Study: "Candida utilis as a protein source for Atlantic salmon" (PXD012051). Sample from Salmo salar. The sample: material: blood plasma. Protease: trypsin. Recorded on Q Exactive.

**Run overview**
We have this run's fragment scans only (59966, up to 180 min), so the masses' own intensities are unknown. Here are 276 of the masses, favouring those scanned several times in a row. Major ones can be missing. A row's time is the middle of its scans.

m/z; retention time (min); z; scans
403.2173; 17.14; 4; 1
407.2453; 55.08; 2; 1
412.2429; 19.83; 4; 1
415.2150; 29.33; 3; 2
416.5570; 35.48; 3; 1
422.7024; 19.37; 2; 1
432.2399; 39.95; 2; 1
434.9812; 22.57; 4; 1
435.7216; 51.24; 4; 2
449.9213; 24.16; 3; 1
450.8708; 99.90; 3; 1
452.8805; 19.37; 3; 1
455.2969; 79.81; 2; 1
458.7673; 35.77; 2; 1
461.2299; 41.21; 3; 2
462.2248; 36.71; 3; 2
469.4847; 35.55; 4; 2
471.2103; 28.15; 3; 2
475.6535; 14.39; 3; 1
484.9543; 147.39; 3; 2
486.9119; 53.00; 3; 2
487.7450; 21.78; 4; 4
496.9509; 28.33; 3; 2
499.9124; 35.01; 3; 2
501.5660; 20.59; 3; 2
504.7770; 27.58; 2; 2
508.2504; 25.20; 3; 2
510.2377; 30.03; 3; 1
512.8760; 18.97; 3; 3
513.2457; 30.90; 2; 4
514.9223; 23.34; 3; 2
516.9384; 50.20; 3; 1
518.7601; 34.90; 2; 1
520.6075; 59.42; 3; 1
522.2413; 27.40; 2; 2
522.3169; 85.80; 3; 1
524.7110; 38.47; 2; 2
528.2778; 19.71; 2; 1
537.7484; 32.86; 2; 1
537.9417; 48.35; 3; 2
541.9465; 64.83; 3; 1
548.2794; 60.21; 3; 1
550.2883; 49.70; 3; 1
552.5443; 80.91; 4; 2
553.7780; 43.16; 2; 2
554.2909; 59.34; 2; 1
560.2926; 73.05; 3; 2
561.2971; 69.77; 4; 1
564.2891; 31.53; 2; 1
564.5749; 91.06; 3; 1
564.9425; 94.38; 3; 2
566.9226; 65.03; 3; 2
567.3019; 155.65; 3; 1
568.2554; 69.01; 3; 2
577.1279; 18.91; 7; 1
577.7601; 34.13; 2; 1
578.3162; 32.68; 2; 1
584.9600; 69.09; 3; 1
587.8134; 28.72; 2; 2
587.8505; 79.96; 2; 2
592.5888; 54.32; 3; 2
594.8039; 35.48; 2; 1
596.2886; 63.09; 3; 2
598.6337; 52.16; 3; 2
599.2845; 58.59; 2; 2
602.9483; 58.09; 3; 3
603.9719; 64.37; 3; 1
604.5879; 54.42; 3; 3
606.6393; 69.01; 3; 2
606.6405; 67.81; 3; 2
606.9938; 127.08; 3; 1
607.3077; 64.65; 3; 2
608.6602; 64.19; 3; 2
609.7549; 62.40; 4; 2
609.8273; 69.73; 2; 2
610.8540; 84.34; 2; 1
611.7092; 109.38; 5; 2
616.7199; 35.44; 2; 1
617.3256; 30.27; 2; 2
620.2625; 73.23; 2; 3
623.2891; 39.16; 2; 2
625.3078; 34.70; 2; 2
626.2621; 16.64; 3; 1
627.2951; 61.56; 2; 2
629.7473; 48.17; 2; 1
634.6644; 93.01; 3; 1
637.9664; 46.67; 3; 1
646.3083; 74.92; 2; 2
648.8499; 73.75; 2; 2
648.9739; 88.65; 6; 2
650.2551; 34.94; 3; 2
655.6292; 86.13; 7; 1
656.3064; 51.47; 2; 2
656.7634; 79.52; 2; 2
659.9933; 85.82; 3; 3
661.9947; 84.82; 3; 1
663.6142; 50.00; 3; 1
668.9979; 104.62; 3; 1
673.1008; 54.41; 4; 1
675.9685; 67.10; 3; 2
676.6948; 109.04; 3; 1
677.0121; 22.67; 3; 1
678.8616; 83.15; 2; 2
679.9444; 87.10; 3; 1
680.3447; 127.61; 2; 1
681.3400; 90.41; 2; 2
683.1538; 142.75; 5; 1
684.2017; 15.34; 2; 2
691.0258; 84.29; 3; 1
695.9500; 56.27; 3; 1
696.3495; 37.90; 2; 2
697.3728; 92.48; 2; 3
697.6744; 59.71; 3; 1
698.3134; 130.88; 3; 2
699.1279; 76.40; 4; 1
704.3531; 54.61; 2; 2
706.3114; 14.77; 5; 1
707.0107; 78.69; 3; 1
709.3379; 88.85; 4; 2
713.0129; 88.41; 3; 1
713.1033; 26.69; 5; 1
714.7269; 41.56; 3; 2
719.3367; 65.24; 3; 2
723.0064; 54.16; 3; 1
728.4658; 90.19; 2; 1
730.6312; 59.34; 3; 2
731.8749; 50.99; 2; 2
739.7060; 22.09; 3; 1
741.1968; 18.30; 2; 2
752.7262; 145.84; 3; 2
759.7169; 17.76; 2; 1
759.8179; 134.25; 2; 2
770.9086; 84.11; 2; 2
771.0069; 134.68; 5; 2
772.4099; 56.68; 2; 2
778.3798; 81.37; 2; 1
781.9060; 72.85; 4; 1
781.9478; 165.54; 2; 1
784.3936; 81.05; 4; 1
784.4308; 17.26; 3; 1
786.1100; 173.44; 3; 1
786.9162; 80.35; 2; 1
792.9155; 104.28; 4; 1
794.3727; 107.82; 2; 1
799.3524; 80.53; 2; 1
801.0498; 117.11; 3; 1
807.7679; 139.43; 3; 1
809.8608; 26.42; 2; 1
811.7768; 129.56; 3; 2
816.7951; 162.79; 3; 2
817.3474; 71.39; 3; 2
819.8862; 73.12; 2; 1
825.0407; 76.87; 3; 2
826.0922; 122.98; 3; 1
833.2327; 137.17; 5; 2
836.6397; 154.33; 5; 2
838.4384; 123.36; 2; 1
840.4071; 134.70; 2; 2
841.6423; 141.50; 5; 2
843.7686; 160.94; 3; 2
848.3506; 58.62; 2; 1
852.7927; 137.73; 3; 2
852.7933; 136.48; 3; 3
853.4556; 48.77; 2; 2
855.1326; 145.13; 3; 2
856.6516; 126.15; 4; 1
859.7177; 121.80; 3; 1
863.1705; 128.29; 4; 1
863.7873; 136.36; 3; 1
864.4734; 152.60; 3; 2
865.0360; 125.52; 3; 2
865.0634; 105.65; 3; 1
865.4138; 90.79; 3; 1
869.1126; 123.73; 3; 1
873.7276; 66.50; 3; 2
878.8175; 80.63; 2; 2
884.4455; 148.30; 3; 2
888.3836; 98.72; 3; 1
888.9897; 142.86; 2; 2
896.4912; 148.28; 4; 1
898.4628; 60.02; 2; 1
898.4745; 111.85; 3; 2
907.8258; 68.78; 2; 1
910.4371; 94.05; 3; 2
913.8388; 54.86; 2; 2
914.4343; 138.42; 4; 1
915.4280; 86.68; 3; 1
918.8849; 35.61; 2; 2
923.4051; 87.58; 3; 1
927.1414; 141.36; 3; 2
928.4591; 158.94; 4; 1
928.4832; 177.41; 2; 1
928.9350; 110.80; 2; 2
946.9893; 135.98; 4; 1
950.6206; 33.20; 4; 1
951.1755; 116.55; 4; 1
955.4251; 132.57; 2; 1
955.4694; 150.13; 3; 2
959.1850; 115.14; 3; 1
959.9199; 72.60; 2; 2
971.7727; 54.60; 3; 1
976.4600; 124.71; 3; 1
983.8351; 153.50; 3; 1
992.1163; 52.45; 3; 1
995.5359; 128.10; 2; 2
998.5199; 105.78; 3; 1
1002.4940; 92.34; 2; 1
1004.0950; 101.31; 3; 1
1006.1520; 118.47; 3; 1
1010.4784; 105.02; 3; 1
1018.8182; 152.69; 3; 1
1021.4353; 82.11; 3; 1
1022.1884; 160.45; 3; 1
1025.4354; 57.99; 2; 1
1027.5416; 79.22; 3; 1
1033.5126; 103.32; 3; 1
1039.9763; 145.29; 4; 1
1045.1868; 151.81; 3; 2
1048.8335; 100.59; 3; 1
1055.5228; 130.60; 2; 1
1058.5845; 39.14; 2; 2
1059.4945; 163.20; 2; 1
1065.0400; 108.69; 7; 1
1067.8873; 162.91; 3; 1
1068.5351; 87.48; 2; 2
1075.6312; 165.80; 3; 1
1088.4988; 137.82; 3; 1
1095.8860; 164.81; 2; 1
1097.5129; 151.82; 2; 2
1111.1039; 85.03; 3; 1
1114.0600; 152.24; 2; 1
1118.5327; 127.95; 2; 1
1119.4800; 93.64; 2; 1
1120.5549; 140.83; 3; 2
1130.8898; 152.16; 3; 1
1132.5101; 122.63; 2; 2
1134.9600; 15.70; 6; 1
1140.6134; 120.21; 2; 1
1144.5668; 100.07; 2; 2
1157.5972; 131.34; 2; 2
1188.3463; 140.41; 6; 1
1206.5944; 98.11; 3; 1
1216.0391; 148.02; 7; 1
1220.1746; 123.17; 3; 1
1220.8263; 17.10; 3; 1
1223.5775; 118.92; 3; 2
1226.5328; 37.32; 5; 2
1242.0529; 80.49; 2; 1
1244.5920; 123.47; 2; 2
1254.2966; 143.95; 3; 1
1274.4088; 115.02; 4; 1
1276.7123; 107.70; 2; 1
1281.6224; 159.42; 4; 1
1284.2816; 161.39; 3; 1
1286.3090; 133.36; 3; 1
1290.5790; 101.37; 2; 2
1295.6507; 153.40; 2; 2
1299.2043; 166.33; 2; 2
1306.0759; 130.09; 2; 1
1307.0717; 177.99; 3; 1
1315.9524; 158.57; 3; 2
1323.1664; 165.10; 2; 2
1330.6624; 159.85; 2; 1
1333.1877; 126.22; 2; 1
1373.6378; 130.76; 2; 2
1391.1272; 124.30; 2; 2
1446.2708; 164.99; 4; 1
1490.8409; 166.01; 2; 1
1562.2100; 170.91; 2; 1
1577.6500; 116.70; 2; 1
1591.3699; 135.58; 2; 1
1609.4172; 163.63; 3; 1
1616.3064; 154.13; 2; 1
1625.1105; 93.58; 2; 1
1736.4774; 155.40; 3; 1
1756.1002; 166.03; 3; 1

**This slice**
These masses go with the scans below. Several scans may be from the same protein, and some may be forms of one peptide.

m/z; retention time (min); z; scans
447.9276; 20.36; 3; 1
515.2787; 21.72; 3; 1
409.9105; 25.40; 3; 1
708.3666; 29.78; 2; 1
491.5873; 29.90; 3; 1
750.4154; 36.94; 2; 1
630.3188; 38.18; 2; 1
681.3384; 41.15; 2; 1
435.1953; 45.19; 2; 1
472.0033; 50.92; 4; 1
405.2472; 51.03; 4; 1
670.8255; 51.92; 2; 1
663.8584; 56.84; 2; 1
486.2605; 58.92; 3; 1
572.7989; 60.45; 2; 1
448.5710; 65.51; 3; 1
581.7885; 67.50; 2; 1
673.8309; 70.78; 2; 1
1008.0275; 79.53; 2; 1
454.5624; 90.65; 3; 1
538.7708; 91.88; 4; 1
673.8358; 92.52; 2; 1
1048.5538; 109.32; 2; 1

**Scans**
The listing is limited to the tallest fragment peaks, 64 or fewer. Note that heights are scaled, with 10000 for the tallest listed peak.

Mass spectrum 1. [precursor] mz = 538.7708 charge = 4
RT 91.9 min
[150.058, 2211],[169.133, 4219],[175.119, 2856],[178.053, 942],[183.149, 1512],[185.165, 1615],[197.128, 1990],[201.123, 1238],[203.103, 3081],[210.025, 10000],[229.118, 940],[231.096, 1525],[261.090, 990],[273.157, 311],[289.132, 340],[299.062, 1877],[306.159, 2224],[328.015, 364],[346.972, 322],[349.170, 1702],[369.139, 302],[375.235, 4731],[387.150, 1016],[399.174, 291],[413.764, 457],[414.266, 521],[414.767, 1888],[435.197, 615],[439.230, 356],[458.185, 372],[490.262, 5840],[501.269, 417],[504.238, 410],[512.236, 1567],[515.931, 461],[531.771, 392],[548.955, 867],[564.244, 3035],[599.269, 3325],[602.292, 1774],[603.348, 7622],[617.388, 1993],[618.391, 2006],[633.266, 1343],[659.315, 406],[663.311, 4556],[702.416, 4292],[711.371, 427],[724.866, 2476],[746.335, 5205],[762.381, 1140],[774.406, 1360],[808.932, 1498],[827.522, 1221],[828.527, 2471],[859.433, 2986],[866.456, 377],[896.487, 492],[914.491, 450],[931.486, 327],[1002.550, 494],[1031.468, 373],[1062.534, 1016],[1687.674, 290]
Sequence: TEMDAFRAKIEPVVEEMR isolated at M+1 (probable)
Labelled peaks: {"y5": 663.31, "a2": 203.10, "y4": 564.24, "y7": 859.43, "y1": 175.12, "y2": 306.16, "b2": 231.10, "y6": 762.38, "y3": 435.20, "y2-NH3": 289.13}

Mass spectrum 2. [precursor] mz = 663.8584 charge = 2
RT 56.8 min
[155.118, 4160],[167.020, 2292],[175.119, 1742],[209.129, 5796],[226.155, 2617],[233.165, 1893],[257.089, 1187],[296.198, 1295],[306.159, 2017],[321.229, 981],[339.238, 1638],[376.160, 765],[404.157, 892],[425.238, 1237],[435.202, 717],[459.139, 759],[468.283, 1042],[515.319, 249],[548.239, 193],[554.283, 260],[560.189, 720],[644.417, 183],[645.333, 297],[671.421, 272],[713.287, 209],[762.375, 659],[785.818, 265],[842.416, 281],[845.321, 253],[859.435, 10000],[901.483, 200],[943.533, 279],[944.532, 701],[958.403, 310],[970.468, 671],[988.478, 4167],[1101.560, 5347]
Sequence: (+26)-AKIEPVVEEMR (likely)
Labelled peaks: {"y7": 859.44, "b2-NH3": 209.13, "y9": 1101.56, "y8": 988.48, "b2": 226.16, "y2": 306.16, "y1": 175.12, "b3": 339.24, "PVV internal": 296.20, "EPVV internal": 425.24, "b4": 468.28, "b3-H2O": 321.23, "y3": 435.20, "y8-H2O": 970.47, "y6": 762.38, "y7-NH3": 842.42, "PVVEE internal": 554.28}

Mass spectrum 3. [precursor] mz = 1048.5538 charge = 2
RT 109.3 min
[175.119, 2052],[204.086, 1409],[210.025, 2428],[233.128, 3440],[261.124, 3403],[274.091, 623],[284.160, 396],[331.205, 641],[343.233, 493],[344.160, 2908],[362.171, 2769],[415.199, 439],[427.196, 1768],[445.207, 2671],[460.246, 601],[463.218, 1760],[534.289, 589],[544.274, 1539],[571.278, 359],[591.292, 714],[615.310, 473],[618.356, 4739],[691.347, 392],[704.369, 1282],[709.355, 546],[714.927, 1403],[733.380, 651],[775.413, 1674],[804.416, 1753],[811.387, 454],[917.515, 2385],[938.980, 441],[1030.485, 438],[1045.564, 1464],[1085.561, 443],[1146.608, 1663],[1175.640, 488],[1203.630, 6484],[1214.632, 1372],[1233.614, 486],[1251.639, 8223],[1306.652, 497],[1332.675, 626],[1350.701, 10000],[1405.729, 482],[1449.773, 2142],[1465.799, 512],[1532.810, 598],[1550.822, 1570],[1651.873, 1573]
Sequence: LAPYTTVFGTQLADATATVR (confident)
Labelled peaks: {"y13": 1350.70, "y12": 1203.63, "y6": 618.36, "PY-CO internal": 233.13, "PY internal": 261.12, "PYT-H2O internal": 344.16, "PYT internal": 362.17, "y9": 917.52, "y14": 1449.77, "y1": 175.12, "PYTT internal": 463.22, "y8": 804.42, "y11": 1146.61, "y16": 1651.87, "y15": 1550.82, "y10": 1045.56, "y7": 733.38, "y13-H2O": 1332.68, "y15-H2O": 1532.81, "PYTTVF internal": 709.36}

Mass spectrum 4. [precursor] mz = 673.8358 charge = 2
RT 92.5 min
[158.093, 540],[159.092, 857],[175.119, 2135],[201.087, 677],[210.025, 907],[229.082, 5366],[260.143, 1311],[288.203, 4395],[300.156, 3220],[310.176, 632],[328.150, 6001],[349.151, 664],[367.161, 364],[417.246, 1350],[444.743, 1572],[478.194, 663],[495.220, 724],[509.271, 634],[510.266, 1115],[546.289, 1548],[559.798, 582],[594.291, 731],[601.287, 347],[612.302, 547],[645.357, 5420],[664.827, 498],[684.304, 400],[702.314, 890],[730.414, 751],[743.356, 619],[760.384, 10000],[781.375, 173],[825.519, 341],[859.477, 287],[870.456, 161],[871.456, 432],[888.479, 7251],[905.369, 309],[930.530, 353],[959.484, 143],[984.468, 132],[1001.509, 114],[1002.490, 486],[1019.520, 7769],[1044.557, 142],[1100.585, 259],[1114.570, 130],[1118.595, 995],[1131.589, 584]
Sequence: (fo)-AEVMKDVEELR (probable)
Labelled peaks: {"y6": 760.38, "y8": 1019.52, "y7": 888.48, "b3": 328.15, "y5": 645.36, "b2": 229.08, "y2": 288.20, "a3": 300.16, "y1": 175.12, "y7^2": 444.74, "y4": 546.29, "y3": 417.25, "MK internal": 260.14, "y8^2": 510.27, "y9": 1118.60, "b6": 702.31, "a2": 201.09, "y6-NH3": 743.36, "y9^2": 559.80, "y1-NH3": 158.09, "precursor-H2O^2": 664.83, "y8-NH3": 1002.49, "y7-NH3": 871.46, "b6-H2O": 684.30, "y9-H2O": 1100.59, "y8-H2O": 1001.51}

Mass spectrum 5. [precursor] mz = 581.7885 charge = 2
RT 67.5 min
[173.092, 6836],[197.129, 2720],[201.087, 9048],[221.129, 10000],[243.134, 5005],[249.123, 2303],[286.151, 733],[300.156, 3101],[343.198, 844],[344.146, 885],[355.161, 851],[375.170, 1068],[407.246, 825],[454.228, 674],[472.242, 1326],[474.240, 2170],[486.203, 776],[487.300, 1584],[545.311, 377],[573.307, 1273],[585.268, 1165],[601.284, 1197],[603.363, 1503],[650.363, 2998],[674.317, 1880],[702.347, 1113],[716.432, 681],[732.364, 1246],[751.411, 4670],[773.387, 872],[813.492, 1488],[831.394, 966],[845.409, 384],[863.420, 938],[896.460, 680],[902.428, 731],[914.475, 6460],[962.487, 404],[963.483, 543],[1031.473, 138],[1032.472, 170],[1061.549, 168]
Sequence: AEVMKDVEEL (confident)
Labelled peaks: {"b2": 201.09, "a2": 173.09, "y2-H2O": 243.13, "b3": 300.16, "VMKD internal": 474.24, "b6": 674.32, "KDVE internal": 472.24, "MKD internal": 375.17, "y7": 863.42, "DVE internal": 344.15, "b7": 773.39, "KDV internal": 343.20, "b8": 902.43, "y8": 962.49, "y7-H2O": 845.41, "b9 isotope": 1032.47, "b9": 1031.47}

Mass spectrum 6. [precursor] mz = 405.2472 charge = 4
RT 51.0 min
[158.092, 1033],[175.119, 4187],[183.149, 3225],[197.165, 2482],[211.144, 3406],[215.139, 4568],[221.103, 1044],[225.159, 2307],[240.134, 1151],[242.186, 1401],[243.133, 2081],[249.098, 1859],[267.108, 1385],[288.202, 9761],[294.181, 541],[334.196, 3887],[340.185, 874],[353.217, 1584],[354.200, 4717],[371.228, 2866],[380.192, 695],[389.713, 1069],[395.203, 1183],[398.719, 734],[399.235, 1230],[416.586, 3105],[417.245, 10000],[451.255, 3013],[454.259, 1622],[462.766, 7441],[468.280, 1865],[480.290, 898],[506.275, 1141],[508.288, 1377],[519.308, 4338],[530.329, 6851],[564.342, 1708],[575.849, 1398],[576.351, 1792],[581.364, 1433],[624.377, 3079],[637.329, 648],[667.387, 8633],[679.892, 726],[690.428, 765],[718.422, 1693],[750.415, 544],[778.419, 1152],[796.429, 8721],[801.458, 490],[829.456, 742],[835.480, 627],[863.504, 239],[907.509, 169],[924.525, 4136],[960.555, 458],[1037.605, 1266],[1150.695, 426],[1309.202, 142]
Sequence: KLEPLIKEHIELR (confident)
Labelled peaks: {"y3": 417.25, "y2": 288.20, "y6": 796.43, "y5": 667.39, "y7^2": 462.77, "y4": 530.33, "b3-NH3": 354.20, "LE-CO internal": 215.14, "y8^2": 519.31, "y1": 175.12, "y7": 924.53, "y5^2": 334.20, "PL internal": 211.14, "PL-CO internal": 183.15, "y10^3": 416.59, "y10^2": 624.38, "b4-NH3": 451.26, "b3": 371.23, "b2-NH3": 225.16, "LE internal": 243.13, "b4": 468.28, "EH-H2O internal": 249.10, "y9^2 isotope": 576.35, "b5-NH3": 564.34, "PLIKEH internal": 718.42, "b3-H2O": 353.22, "b5": 581.36, "b2": 242.19, "y9^2": 575.85, "EH internal": 267.11, "IKEH internal": 508.29, "y8": 1037.61, "y3-H2O": 399.24, "KEH internal": 395.20, "y6-H2O": 778.42, "y6-H2O^2": 389.71, "y1-NH3": 158.09, "LEP internal": 340.19, "y6^2": 398.72, "y11-H2O^2": 679.89, "EHI internal": 380.19, "y9": 1150.70}

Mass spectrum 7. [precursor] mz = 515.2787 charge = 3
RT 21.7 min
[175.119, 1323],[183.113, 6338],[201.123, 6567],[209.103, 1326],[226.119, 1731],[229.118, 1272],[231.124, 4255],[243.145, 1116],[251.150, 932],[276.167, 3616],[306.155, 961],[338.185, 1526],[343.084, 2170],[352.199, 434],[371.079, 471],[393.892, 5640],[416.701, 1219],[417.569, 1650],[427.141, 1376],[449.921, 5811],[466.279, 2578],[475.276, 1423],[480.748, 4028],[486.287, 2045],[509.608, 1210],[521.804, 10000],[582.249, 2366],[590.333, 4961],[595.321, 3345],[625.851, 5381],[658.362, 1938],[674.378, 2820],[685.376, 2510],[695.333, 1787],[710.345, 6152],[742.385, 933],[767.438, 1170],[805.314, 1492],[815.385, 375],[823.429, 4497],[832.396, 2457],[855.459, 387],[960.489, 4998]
Sequence: EVLNKHIDEYRK (confident)
Labelled peaks: {"a2": 201.12, "y5": 710.35, "y7": 960.49, "y6": 823.43, "y7^2": 480.75, "y4": 595.32, "y3": 466.28, "y10^2": 658.36, "b2": 229.12, "precursor-NH3^3": 509.61, "b6-H2O^2": 352.20}

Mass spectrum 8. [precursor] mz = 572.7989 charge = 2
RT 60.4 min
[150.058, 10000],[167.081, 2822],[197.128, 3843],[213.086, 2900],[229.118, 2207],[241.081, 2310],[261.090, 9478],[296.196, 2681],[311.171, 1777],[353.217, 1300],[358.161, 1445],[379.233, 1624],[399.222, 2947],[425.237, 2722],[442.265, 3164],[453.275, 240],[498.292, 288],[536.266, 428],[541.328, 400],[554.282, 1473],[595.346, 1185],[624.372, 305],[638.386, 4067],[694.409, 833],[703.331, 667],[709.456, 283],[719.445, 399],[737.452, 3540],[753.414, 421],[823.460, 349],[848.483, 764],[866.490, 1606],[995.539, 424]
Sequence: AKIEPVVEEM (confident)
Labelled peaks: {"y1": 150.06, "y2-H2O": 261.09, "b6": 638.39, "PV internal": 197.13, "b7": 737.45, "b4": 442.27, "b4-NH3": 425.24, "b3-NH3": 296.20, "VE internal": 229.12, "b8": 866.49, "PVVEE internal": 554.28, "VEE internal": 358.16, "b8-H2O": 848.48, "y6": 703.33, "b9": 995.54, "b7-H2O": 719.45, "a7": 709.46}

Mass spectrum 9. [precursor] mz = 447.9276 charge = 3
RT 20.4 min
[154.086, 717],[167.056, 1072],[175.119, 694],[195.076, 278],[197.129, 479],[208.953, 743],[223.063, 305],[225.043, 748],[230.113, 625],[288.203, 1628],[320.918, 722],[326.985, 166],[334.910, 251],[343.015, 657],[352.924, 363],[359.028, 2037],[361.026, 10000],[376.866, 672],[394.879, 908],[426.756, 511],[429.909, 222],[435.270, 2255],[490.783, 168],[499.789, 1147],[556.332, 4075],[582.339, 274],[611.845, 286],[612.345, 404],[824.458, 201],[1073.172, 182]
Sequence: TQLEPKRAELR isolated at M+1 (confident)
Labelled peaks: {"y9^2": 556.33, "y7^2": 435.27, "y2": 288.20, "y8^2": 499.79, "y1": 175.12, "b2": 230.11, "y7-NH3^2": 426.76, "y10-NH3^2 isotope": 612.35, "y10-NH3^2": 611.85, "PKRAE internal": 582.34, "y8-H2O^2": 490.78}

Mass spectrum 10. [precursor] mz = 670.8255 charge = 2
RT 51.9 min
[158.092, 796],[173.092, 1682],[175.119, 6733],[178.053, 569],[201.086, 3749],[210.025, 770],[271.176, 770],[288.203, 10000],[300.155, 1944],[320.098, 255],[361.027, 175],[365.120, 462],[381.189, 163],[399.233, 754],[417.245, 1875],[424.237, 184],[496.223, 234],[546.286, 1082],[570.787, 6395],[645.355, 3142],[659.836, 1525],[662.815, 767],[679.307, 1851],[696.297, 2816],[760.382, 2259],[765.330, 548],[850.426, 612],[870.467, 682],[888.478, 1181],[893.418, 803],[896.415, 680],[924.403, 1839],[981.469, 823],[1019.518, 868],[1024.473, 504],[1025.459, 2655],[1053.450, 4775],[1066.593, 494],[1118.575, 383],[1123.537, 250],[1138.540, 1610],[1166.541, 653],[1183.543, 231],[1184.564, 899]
Compared with scan 4, this peptide measures about 6.02 Da lighter. Recurring here: scan 4's y2, y3, y4, y5, y6, y7, y8 and y9. Moved by the same mass: scan 4's b6 to 696.30.
Sequence: AEVMKDVEELR plus a sodium ion in place of a proton (+21.982 Da), site not determined (probable)
Labelled peaks: {"y2": 288.20, "y1": 175.12, "b9": 1053.45, "y5": 645.36, "b6": 696.30, "a9": 1025.46, "y6": 760.38, "y3": 417.25, "b8": 924.40, "a10": 1138.54, "y7": 888.48, "y4": 546.29, "y8": 1019.52, "y1-NH3": 158.09, "y2-NH3": 271.18, "y3-H2O": 399.23, "y7-H2O": 870.47, "a8": 896.42, "b10": 1166.54, "y9": 1118.58}

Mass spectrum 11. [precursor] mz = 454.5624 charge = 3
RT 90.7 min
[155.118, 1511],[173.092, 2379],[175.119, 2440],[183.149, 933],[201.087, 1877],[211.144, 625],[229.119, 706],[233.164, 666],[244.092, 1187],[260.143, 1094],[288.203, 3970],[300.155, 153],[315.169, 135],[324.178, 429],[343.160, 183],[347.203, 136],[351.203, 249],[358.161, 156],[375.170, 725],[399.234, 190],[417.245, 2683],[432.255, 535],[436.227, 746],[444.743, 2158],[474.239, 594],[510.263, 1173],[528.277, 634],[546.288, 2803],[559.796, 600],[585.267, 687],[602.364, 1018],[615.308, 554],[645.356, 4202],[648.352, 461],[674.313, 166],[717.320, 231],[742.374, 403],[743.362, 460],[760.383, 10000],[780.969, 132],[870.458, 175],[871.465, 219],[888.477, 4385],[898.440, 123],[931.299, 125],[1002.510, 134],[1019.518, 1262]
Compared with scan 4, the neutral mass is about 15.01 Da heavier. Recurring here: that scan's y4, y5, y6, y7, y7^2, y8, y8^2 and y9^2. Moved by the same mass: scan 4's b2 to 244.09, b3 to 343.16, b6 to 717.32.
Sequence: (carb)-AEVMKDVEELR (probable)
Labelled peaks: {"y6": 760.38, "y7": 888.48, "y5": 645.36, "y2": 288.20, "y4": 546.29, "y3": 417.25, "y1": 175.12, "y7^2": 444.74, "y8": 1019.52, "b2": 244.09, "y8^2": 510.26, "MK internal": 260.14, "y7-NH3^2": 436.23, "MKD internal": 375.17, "EV internal": 229.12, "b5-NH3": 585.27, "y4-H2O": 528.28, "y9^2": 559.80, "VMKD internal": 474.24, "y10-H2O^2": 615.31, "y6-NH3": 743.36, "y6-H2O": 742.37, "b6": 717.32, "y3-H2O": 399.23, "b3": 343.16, "VEE internal": 358.16, "a3": 315.17}

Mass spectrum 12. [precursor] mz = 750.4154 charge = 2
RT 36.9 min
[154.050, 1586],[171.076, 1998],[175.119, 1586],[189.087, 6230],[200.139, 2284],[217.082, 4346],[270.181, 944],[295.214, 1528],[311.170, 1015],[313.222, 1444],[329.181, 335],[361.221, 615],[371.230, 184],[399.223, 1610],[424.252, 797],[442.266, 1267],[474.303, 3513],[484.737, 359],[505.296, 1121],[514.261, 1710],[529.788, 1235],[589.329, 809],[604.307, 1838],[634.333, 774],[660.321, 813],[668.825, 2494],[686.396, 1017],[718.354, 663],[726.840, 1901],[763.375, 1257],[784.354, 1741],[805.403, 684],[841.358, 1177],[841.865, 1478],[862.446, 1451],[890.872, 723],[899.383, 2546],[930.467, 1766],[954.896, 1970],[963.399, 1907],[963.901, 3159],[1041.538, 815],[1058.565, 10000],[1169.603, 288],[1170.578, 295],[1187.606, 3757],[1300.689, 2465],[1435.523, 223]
Compared with scan 8, the neutral mass is about 355.23 Da heavier. Recurring here: that scan's b4. Shifted by that mass: scan 8's y1 to 505.30 (y4 here), y6 to 1058.57 (y9 here).
Sequence: AKIEPVVEEMRAK (confident)
Labelled peaks: {"y9": 1058.57, "y10": 1187.61, "y11": 1300.69, "b2": 200.14, "b3-H2O": 295.21, "y7": 862.45, "b3": 313.22, "b4": 442.27, "y6": 763.38, "y9^2": 529.79, "y4": 505.30, "y9-NH3": 1041.54, "b4-H2O": 424.25, "y5": 634.33, "y10-NH3": 1170.58, "y10-H2O": 1169.60, "KIE internal": 371.23}

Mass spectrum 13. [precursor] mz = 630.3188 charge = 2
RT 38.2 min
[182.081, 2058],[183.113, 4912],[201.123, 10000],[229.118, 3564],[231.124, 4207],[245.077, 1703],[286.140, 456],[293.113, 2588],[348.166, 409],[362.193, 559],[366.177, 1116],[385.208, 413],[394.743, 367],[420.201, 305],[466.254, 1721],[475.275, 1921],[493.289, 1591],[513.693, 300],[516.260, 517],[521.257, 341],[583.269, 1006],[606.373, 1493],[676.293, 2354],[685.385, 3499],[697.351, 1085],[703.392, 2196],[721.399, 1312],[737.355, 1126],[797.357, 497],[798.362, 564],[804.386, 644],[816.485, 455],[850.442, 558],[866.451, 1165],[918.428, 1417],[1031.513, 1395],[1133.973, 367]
Compared with scan 7, the neutral mass is about 284.19 Da lighter. Shared peaks include that scan's b2. Moved by the same mass, divided by the ion's charge: that scan's y7 to 676.29 (y5 here), y10^2 to 516.26 (y8^2 here).
Sequence: EVLNKHIDEY (confident)
Labelled peaks: {"a2": 201.12, "b2": 229.12, "y2-H2O": 293.11, "y5": 676.29, "b6-H2O": 703.39, "y1": 182.08, "b8-H2O^2": 466.25, "DE internal": 245.08, "LNKH internal": 493.29, "y7": 918.43, "y8": 1031.51, "b6": 721.40, "HID internal": 366.18, "y6": 804.39, "y8^2": 516.26}

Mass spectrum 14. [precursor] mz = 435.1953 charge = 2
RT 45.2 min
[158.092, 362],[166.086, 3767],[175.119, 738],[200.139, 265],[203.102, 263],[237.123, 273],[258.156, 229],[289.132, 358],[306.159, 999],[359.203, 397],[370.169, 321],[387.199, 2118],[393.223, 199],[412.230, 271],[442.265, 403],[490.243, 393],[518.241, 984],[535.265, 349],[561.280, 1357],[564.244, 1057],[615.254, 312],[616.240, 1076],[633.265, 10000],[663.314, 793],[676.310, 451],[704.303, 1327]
Sequence: RTEMDAF (confident)
Labelled peaks: {"b5": 633.27, "y1": 166.09, "b3": 387.20, "b6": 704.30, "b5-NH3": 616.24, "b4": 518.24, "a6": 676.31, "a3": 359.20, "a4": 490.24, "b3-NH3": 370.17, "b5-H2O": 615.25, "y2": 237.12, "b2": 258.16}

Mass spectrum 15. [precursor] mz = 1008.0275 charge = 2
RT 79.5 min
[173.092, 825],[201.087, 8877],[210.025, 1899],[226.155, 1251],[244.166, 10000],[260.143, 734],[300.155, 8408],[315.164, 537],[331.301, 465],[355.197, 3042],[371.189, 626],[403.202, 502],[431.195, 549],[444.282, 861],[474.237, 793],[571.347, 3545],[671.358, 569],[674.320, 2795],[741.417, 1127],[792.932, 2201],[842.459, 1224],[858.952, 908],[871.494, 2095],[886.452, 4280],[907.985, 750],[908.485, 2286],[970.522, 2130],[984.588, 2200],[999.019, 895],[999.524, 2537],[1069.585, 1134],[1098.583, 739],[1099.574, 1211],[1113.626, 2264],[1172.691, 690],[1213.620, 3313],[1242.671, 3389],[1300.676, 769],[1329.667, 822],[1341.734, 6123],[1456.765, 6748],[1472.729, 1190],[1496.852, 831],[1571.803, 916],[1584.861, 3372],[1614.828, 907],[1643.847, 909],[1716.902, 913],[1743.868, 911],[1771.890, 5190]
Against scan 5, the neutral mass is about 852.48 Da heavier. The peaks in common include scan 5's b2, b3 and b6.
Sequence: AEVMKDVEELRTQLEPK (confident)
Labelled peaks: {"y2": 244.17, "b2": 201.09, "b3": 300.16, "y12": 1456.77, "y11": 1341.73, "b15": 1771.89, "b15^2": 886.45, "y10": 1242.67, "y13": 1584.86, "y3-H2O": 355.20, "b6": 674.32, "precursor-NH3^2": 999.52, "y9": 1113.63, "y13^2": 792.93, "y8": 984.59, "y7": 871.49, "y2-H2O": 226.16, "precursor-H2O^2": 999.02, "a2": 173.09, "VMKD internal": 474.24, "y15^2": 907.99, "MK internal": 260.14, "b4": 431.20, "a4": 403.20}

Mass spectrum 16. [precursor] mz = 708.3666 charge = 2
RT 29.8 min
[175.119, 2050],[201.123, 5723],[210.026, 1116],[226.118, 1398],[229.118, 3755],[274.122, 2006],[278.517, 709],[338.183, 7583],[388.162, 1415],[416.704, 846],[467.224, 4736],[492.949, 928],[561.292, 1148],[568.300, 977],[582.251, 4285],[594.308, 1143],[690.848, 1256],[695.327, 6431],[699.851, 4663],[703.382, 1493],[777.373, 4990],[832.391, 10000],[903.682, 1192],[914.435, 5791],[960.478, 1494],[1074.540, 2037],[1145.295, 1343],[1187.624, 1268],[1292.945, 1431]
Against scan 7, the neutral mass is about 128.10 Da lighter. Shared peaks include scan 7's b2. Moved by the same mass: scan 7's y3 to 338.18 (y2 here), y4 to 467.22 (y3 here), y5 to 582.25 (y4 here), y6 to 695.33 (y5 here), y7 to 832.39 (y6 here).
Sequence: EVLNKHIDEYR (confident)
Labelled peaks: {"y6": 832.39, "y2": 338.18, "y5": 695.33, "a2": 201.12, "y3": 467.22, "precursor-NH3^2": 699.85, "y4": 582.25, "b2": 229.12, "y1": 175.12, "y8": 1074.54, "y7": 960.48, "b6-H2O": 703.38, "y9": 1187.62, "y9^2": 594.31, "y6^2": 416.70}

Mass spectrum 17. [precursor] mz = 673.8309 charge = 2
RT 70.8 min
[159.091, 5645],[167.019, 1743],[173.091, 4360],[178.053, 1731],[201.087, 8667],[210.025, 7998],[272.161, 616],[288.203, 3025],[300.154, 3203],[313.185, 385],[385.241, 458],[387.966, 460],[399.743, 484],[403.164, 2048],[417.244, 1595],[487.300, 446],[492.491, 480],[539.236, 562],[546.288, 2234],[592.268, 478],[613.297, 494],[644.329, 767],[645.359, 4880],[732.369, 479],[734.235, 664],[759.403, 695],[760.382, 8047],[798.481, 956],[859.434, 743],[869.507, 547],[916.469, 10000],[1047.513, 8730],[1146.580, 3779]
The same precursor as scan 4, but 22 min earlier. A modification may sit on another residue here, which would move the fragments between the two sites. Shared peaks include that scan's y2, y3, y4, y5 and y6.
Sequence: AEVMK(fo)DVEELR (probable)
Labelled peaks: {"y7": 916.47, "y8": 1047.51, "b2": 201.09, "y6": 760.38, "y5": 645.36, "a2": 173.09, "y9": 1146.58, "b3": 300.15, "y2": 288.20, "y4": 546.29, "MK(fo)D internal": 403.16, "y3": 417.24, "a3": 272.16}

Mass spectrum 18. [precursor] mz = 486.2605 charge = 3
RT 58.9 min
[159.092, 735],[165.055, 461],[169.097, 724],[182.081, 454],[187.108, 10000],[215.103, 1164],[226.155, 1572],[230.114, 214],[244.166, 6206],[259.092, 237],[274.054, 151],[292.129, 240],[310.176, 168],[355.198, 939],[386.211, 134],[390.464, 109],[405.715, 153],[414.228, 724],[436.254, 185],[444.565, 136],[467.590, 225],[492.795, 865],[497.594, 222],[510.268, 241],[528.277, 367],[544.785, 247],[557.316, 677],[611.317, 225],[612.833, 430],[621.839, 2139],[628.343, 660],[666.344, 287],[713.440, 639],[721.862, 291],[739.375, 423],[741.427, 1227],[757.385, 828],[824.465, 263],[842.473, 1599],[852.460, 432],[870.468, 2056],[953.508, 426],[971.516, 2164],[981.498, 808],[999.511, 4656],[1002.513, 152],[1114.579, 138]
Sequence: DVEELRTQLEPK (confident)
Labelled peaks: {"y3^2": 187.11, "y2": 244.17, "y10^2": 621.84, "y2-H2O": 226.16, "b2": 215.10, "y3-H2O": 355.20, "y8^2": 492.80, "y9^2": 557.32, "y10-H2O^2": 612.83, "EELR internal": 528.28, "EE internal": 259.09, "TQ internal": 230.11, "y7^2": 436.25}

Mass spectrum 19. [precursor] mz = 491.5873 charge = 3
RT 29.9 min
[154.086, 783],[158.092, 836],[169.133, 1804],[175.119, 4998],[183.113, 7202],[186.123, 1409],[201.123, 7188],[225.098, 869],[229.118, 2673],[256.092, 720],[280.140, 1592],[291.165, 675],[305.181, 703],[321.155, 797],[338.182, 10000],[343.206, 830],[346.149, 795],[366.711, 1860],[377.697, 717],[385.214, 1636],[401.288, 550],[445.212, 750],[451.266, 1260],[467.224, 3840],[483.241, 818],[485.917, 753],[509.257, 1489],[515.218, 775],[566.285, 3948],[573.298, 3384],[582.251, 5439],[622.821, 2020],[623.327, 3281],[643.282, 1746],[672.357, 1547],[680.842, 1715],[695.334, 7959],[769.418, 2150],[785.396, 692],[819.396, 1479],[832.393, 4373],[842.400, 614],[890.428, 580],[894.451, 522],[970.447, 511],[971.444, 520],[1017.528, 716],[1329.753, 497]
Compared with scan 16, this peptide measures about 57.02 Da heavier. Shared peaks include that scan's b2, y1, y2, y3, y4, y5 and y6. Moved by the same mass, divided by the ion's charge: that scan's y9^2 to 622.82.
Sequence: EVLNK(cam)HIDEYR (likely)
Labelled peaks: {"y2": 338.18, "y5": 695.33, "a2": 201.12, "y4": 582.25, "y1": 175.12, "y6": 832.39, "y8^2": 566.29, "y3": 467.22, "b2": 229.12, "y9^2": 622.82, "y10^2": 672.36, "y7^2": 509.26, "y1-NH3": 158.09, "y2-NH3": 321.16, "precursor-NH3^3": 485.92}

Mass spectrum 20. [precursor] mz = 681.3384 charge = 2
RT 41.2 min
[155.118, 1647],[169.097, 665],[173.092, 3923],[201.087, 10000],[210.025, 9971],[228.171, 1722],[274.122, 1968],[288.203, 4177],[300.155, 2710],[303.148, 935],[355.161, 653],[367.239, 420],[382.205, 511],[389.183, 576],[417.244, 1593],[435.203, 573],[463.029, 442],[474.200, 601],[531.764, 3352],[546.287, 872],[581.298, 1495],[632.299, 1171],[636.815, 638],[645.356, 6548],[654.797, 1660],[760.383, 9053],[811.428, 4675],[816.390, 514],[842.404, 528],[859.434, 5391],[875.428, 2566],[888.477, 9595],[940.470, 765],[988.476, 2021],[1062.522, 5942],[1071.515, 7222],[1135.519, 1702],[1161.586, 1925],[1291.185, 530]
Sequence: no peptide assigned

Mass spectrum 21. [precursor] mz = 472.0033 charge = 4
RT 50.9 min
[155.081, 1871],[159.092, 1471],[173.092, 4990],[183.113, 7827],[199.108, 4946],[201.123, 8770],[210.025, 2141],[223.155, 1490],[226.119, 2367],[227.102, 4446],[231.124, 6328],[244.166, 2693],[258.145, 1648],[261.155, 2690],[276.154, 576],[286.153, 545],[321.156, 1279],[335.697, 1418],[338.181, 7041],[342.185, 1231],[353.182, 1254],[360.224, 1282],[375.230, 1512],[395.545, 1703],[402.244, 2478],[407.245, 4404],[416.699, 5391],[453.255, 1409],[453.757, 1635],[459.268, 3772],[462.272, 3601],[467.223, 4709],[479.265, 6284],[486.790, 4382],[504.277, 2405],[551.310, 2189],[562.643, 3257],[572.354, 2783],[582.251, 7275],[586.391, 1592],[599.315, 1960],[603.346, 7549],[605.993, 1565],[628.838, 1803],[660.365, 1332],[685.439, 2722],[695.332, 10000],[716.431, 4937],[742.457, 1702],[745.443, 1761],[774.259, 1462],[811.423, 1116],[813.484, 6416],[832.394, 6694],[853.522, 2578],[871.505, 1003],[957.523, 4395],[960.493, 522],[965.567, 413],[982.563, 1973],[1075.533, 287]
Compared with scan 16, the neutral mass is about 469.27 Da heavier. The peaks in common include scan 16's y2, y3, y4, y5, y6, y6^2 and y7.
Sequence: AELREVLNKHIDEYR (confident)
Labelled peaks: {"y5": 695.33, "y4": 582.25, "y2": 338.18, "y6": 832.39, "y6^2": 416.70, "a2": 173.09, "y3": 467.22, "b5": 599.32, "y2-NH3": 321.16, "y7": 960.49}

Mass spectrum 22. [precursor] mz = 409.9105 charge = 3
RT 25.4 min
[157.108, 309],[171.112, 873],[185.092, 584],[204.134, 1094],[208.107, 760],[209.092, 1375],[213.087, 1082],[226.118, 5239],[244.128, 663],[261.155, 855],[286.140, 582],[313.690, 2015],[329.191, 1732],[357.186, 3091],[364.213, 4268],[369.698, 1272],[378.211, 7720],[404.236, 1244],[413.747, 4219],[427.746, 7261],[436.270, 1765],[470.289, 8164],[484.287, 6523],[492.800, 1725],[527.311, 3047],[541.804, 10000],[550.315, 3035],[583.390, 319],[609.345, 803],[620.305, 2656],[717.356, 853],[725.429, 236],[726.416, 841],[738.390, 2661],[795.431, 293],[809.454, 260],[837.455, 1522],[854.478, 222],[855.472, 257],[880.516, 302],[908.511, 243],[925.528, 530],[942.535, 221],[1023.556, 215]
Sequence: RAELREVLNK (confident)
Labelled peaks: {"b6^2": 378.21, "b7^2": 427.75, "b8^2": 484.29, "b3": 357.19, "y9-H2O^2": 527.31, "b6-NH3": 738.39, "b5^2": 313.69, "y7^2": 436.27, "a3": 329.19, "b7-NH3": 837.46, "b6-NH3^2": 369.70, "precursor-NH3^3": 404.24, "y2": 261.16, "b5-NH3": 609.35, "y2-NH3": 244.13, "b7": 854.48}

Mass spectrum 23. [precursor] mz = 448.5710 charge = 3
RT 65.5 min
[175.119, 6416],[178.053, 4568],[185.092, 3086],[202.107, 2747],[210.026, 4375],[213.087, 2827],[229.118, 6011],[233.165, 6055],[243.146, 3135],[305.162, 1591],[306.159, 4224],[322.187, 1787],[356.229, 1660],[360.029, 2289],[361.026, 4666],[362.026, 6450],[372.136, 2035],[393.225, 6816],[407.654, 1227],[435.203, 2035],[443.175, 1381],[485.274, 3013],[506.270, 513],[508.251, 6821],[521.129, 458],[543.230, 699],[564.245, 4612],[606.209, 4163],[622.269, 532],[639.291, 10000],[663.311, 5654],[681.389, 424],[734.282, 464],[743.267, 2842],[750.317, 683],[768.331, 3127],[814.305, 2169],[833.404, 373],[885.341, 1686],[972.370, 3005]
Sequence: (carb)-AKIEPVVEEMR (likely) or AK(carb)IEPVVEEMR (unlikely)
Labelled peaks for the leading candidate: {"y1": 175.12, "y5": 663.31, "y4": 564.25, "y2": 306.16, "b2": 243.15, "b4": 485.27, "y3": 435.20, "b3": 356.23, "b6": 681.39}

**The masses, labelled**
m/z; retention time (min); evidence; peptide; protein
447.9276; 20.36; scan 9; TQLEPKRAELR isolated at M+1; Apolipoprotein A-I isoform X1 (A0A1S3NQ06)
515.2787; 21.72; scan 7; EVLNKHIDEYRK; Apolipoprotein A-I isoform X1 (A0A1S3NQ06)
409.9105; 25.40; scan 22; RAELREVLNK; Apolipoprotein A-I isoform X1 (A0A1S3NQ06)
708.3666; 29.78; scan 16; EVLNKHIDEYR; Apolipoprotein A-I isoform X1 (A0A1S3NQ06)
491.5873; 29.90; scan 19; EVLNK(cam)HIDEYR (uncertain); Apolipoprotein A-I isoform X1 (A0A1S3NQ06), if the peptide is right
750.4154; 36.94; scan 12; AKIEPVVEEMRAK; Apolipoprotein A-I isoform X1 (A0A1S3NQ06)
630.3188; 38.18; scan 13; EVLNKHIDEY; Apolipoprotein A-I isoform X1 (A0A1S3NQ06)
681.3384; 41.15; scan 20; unknown; -
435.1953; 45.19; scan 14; RTEMDAF; Apolipoprotein A-I isoform X1 (A0A1S3NQ06)
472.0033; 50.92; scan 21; AELREVLNKHIDEYR; Apolipoprotein A-I isoform X1 (A0A1S3NQ06)
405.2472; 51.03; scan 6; KLEPLIKEHIELR; Apolipoprotein A-I isoform X1 (A0A1S3NQ06)
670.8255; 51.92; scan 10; AEVMKDVEELR + a sodium ion in place of a proton (+21.982 Da) (site open); Apolipoprotein A-I isoform X1 (A0A1S3NQ06)
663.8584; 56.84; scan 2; (+26)-AKIEPVVEEMR (uncertain); Apolipoprotein A-I isoform X1 (A0A1S3NQ06), if the peptide is right
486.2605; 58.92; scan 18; DVEELRTQLEPK; Apolipoprotein A-I isoform X1 (A0A1S3NQ06)
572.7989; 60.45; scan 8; AKIEPVVEEM; Apolipoprotein A-I isoform X1 (A0A1S3NQ06)
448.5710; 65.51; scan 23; (carb)-AKIEPVVEEMR (site uncertain); Apolipoprotein A-I isoform X1 (A0A1S3NQ06)
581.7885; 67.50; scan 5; AEVMKDVEEL; Apolipoprotein A-I isoform X1 (A0A1S3NQ06)
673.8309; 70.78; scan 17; AEVMK(fo)DVEELR; Apolipoprotein A-I isoform X1 (A0A1S3NQ06)
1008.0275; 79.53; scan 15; AEVMKDVEELRTQLEPK; Apolipoprotein A-I isoform X1 (A0A1S3NQ06)
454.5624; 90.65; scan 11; (carb)-AEVMKDVEELR; Apolipoprotein A-I isoform X1 (A0A1S3NQ06)
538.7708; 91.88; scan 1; TEMDAFRAKIEPVVEEMR isolated at M+1; Apolipoprotein A-I isoform X1 (A0A1S3NQ06)
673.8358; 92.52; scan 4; (fo)-AEVMKDVEELR; Apolipoprotein A-I isoform X1 (A0A1S3NQ06)
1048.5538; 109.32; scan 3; LAPYTTVFGTQLADATATVR; Apolipoprotein A-I isoform X1 (A0A1S3NQ06)

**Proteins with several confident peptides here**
- Scans 1, 3, 4, 5, 6, 7, 8, 9, 10, 11, 12, 13, 14, 15, 16, 17, 18, 21, 22 and 23: 17 peptides of Apolipoprotein A-I isoform X1 (LOC100136573, A0A1S3NQ06). These scans cover residues 84-171 of its 262 residues. Scans 2 and 19 may belong here too.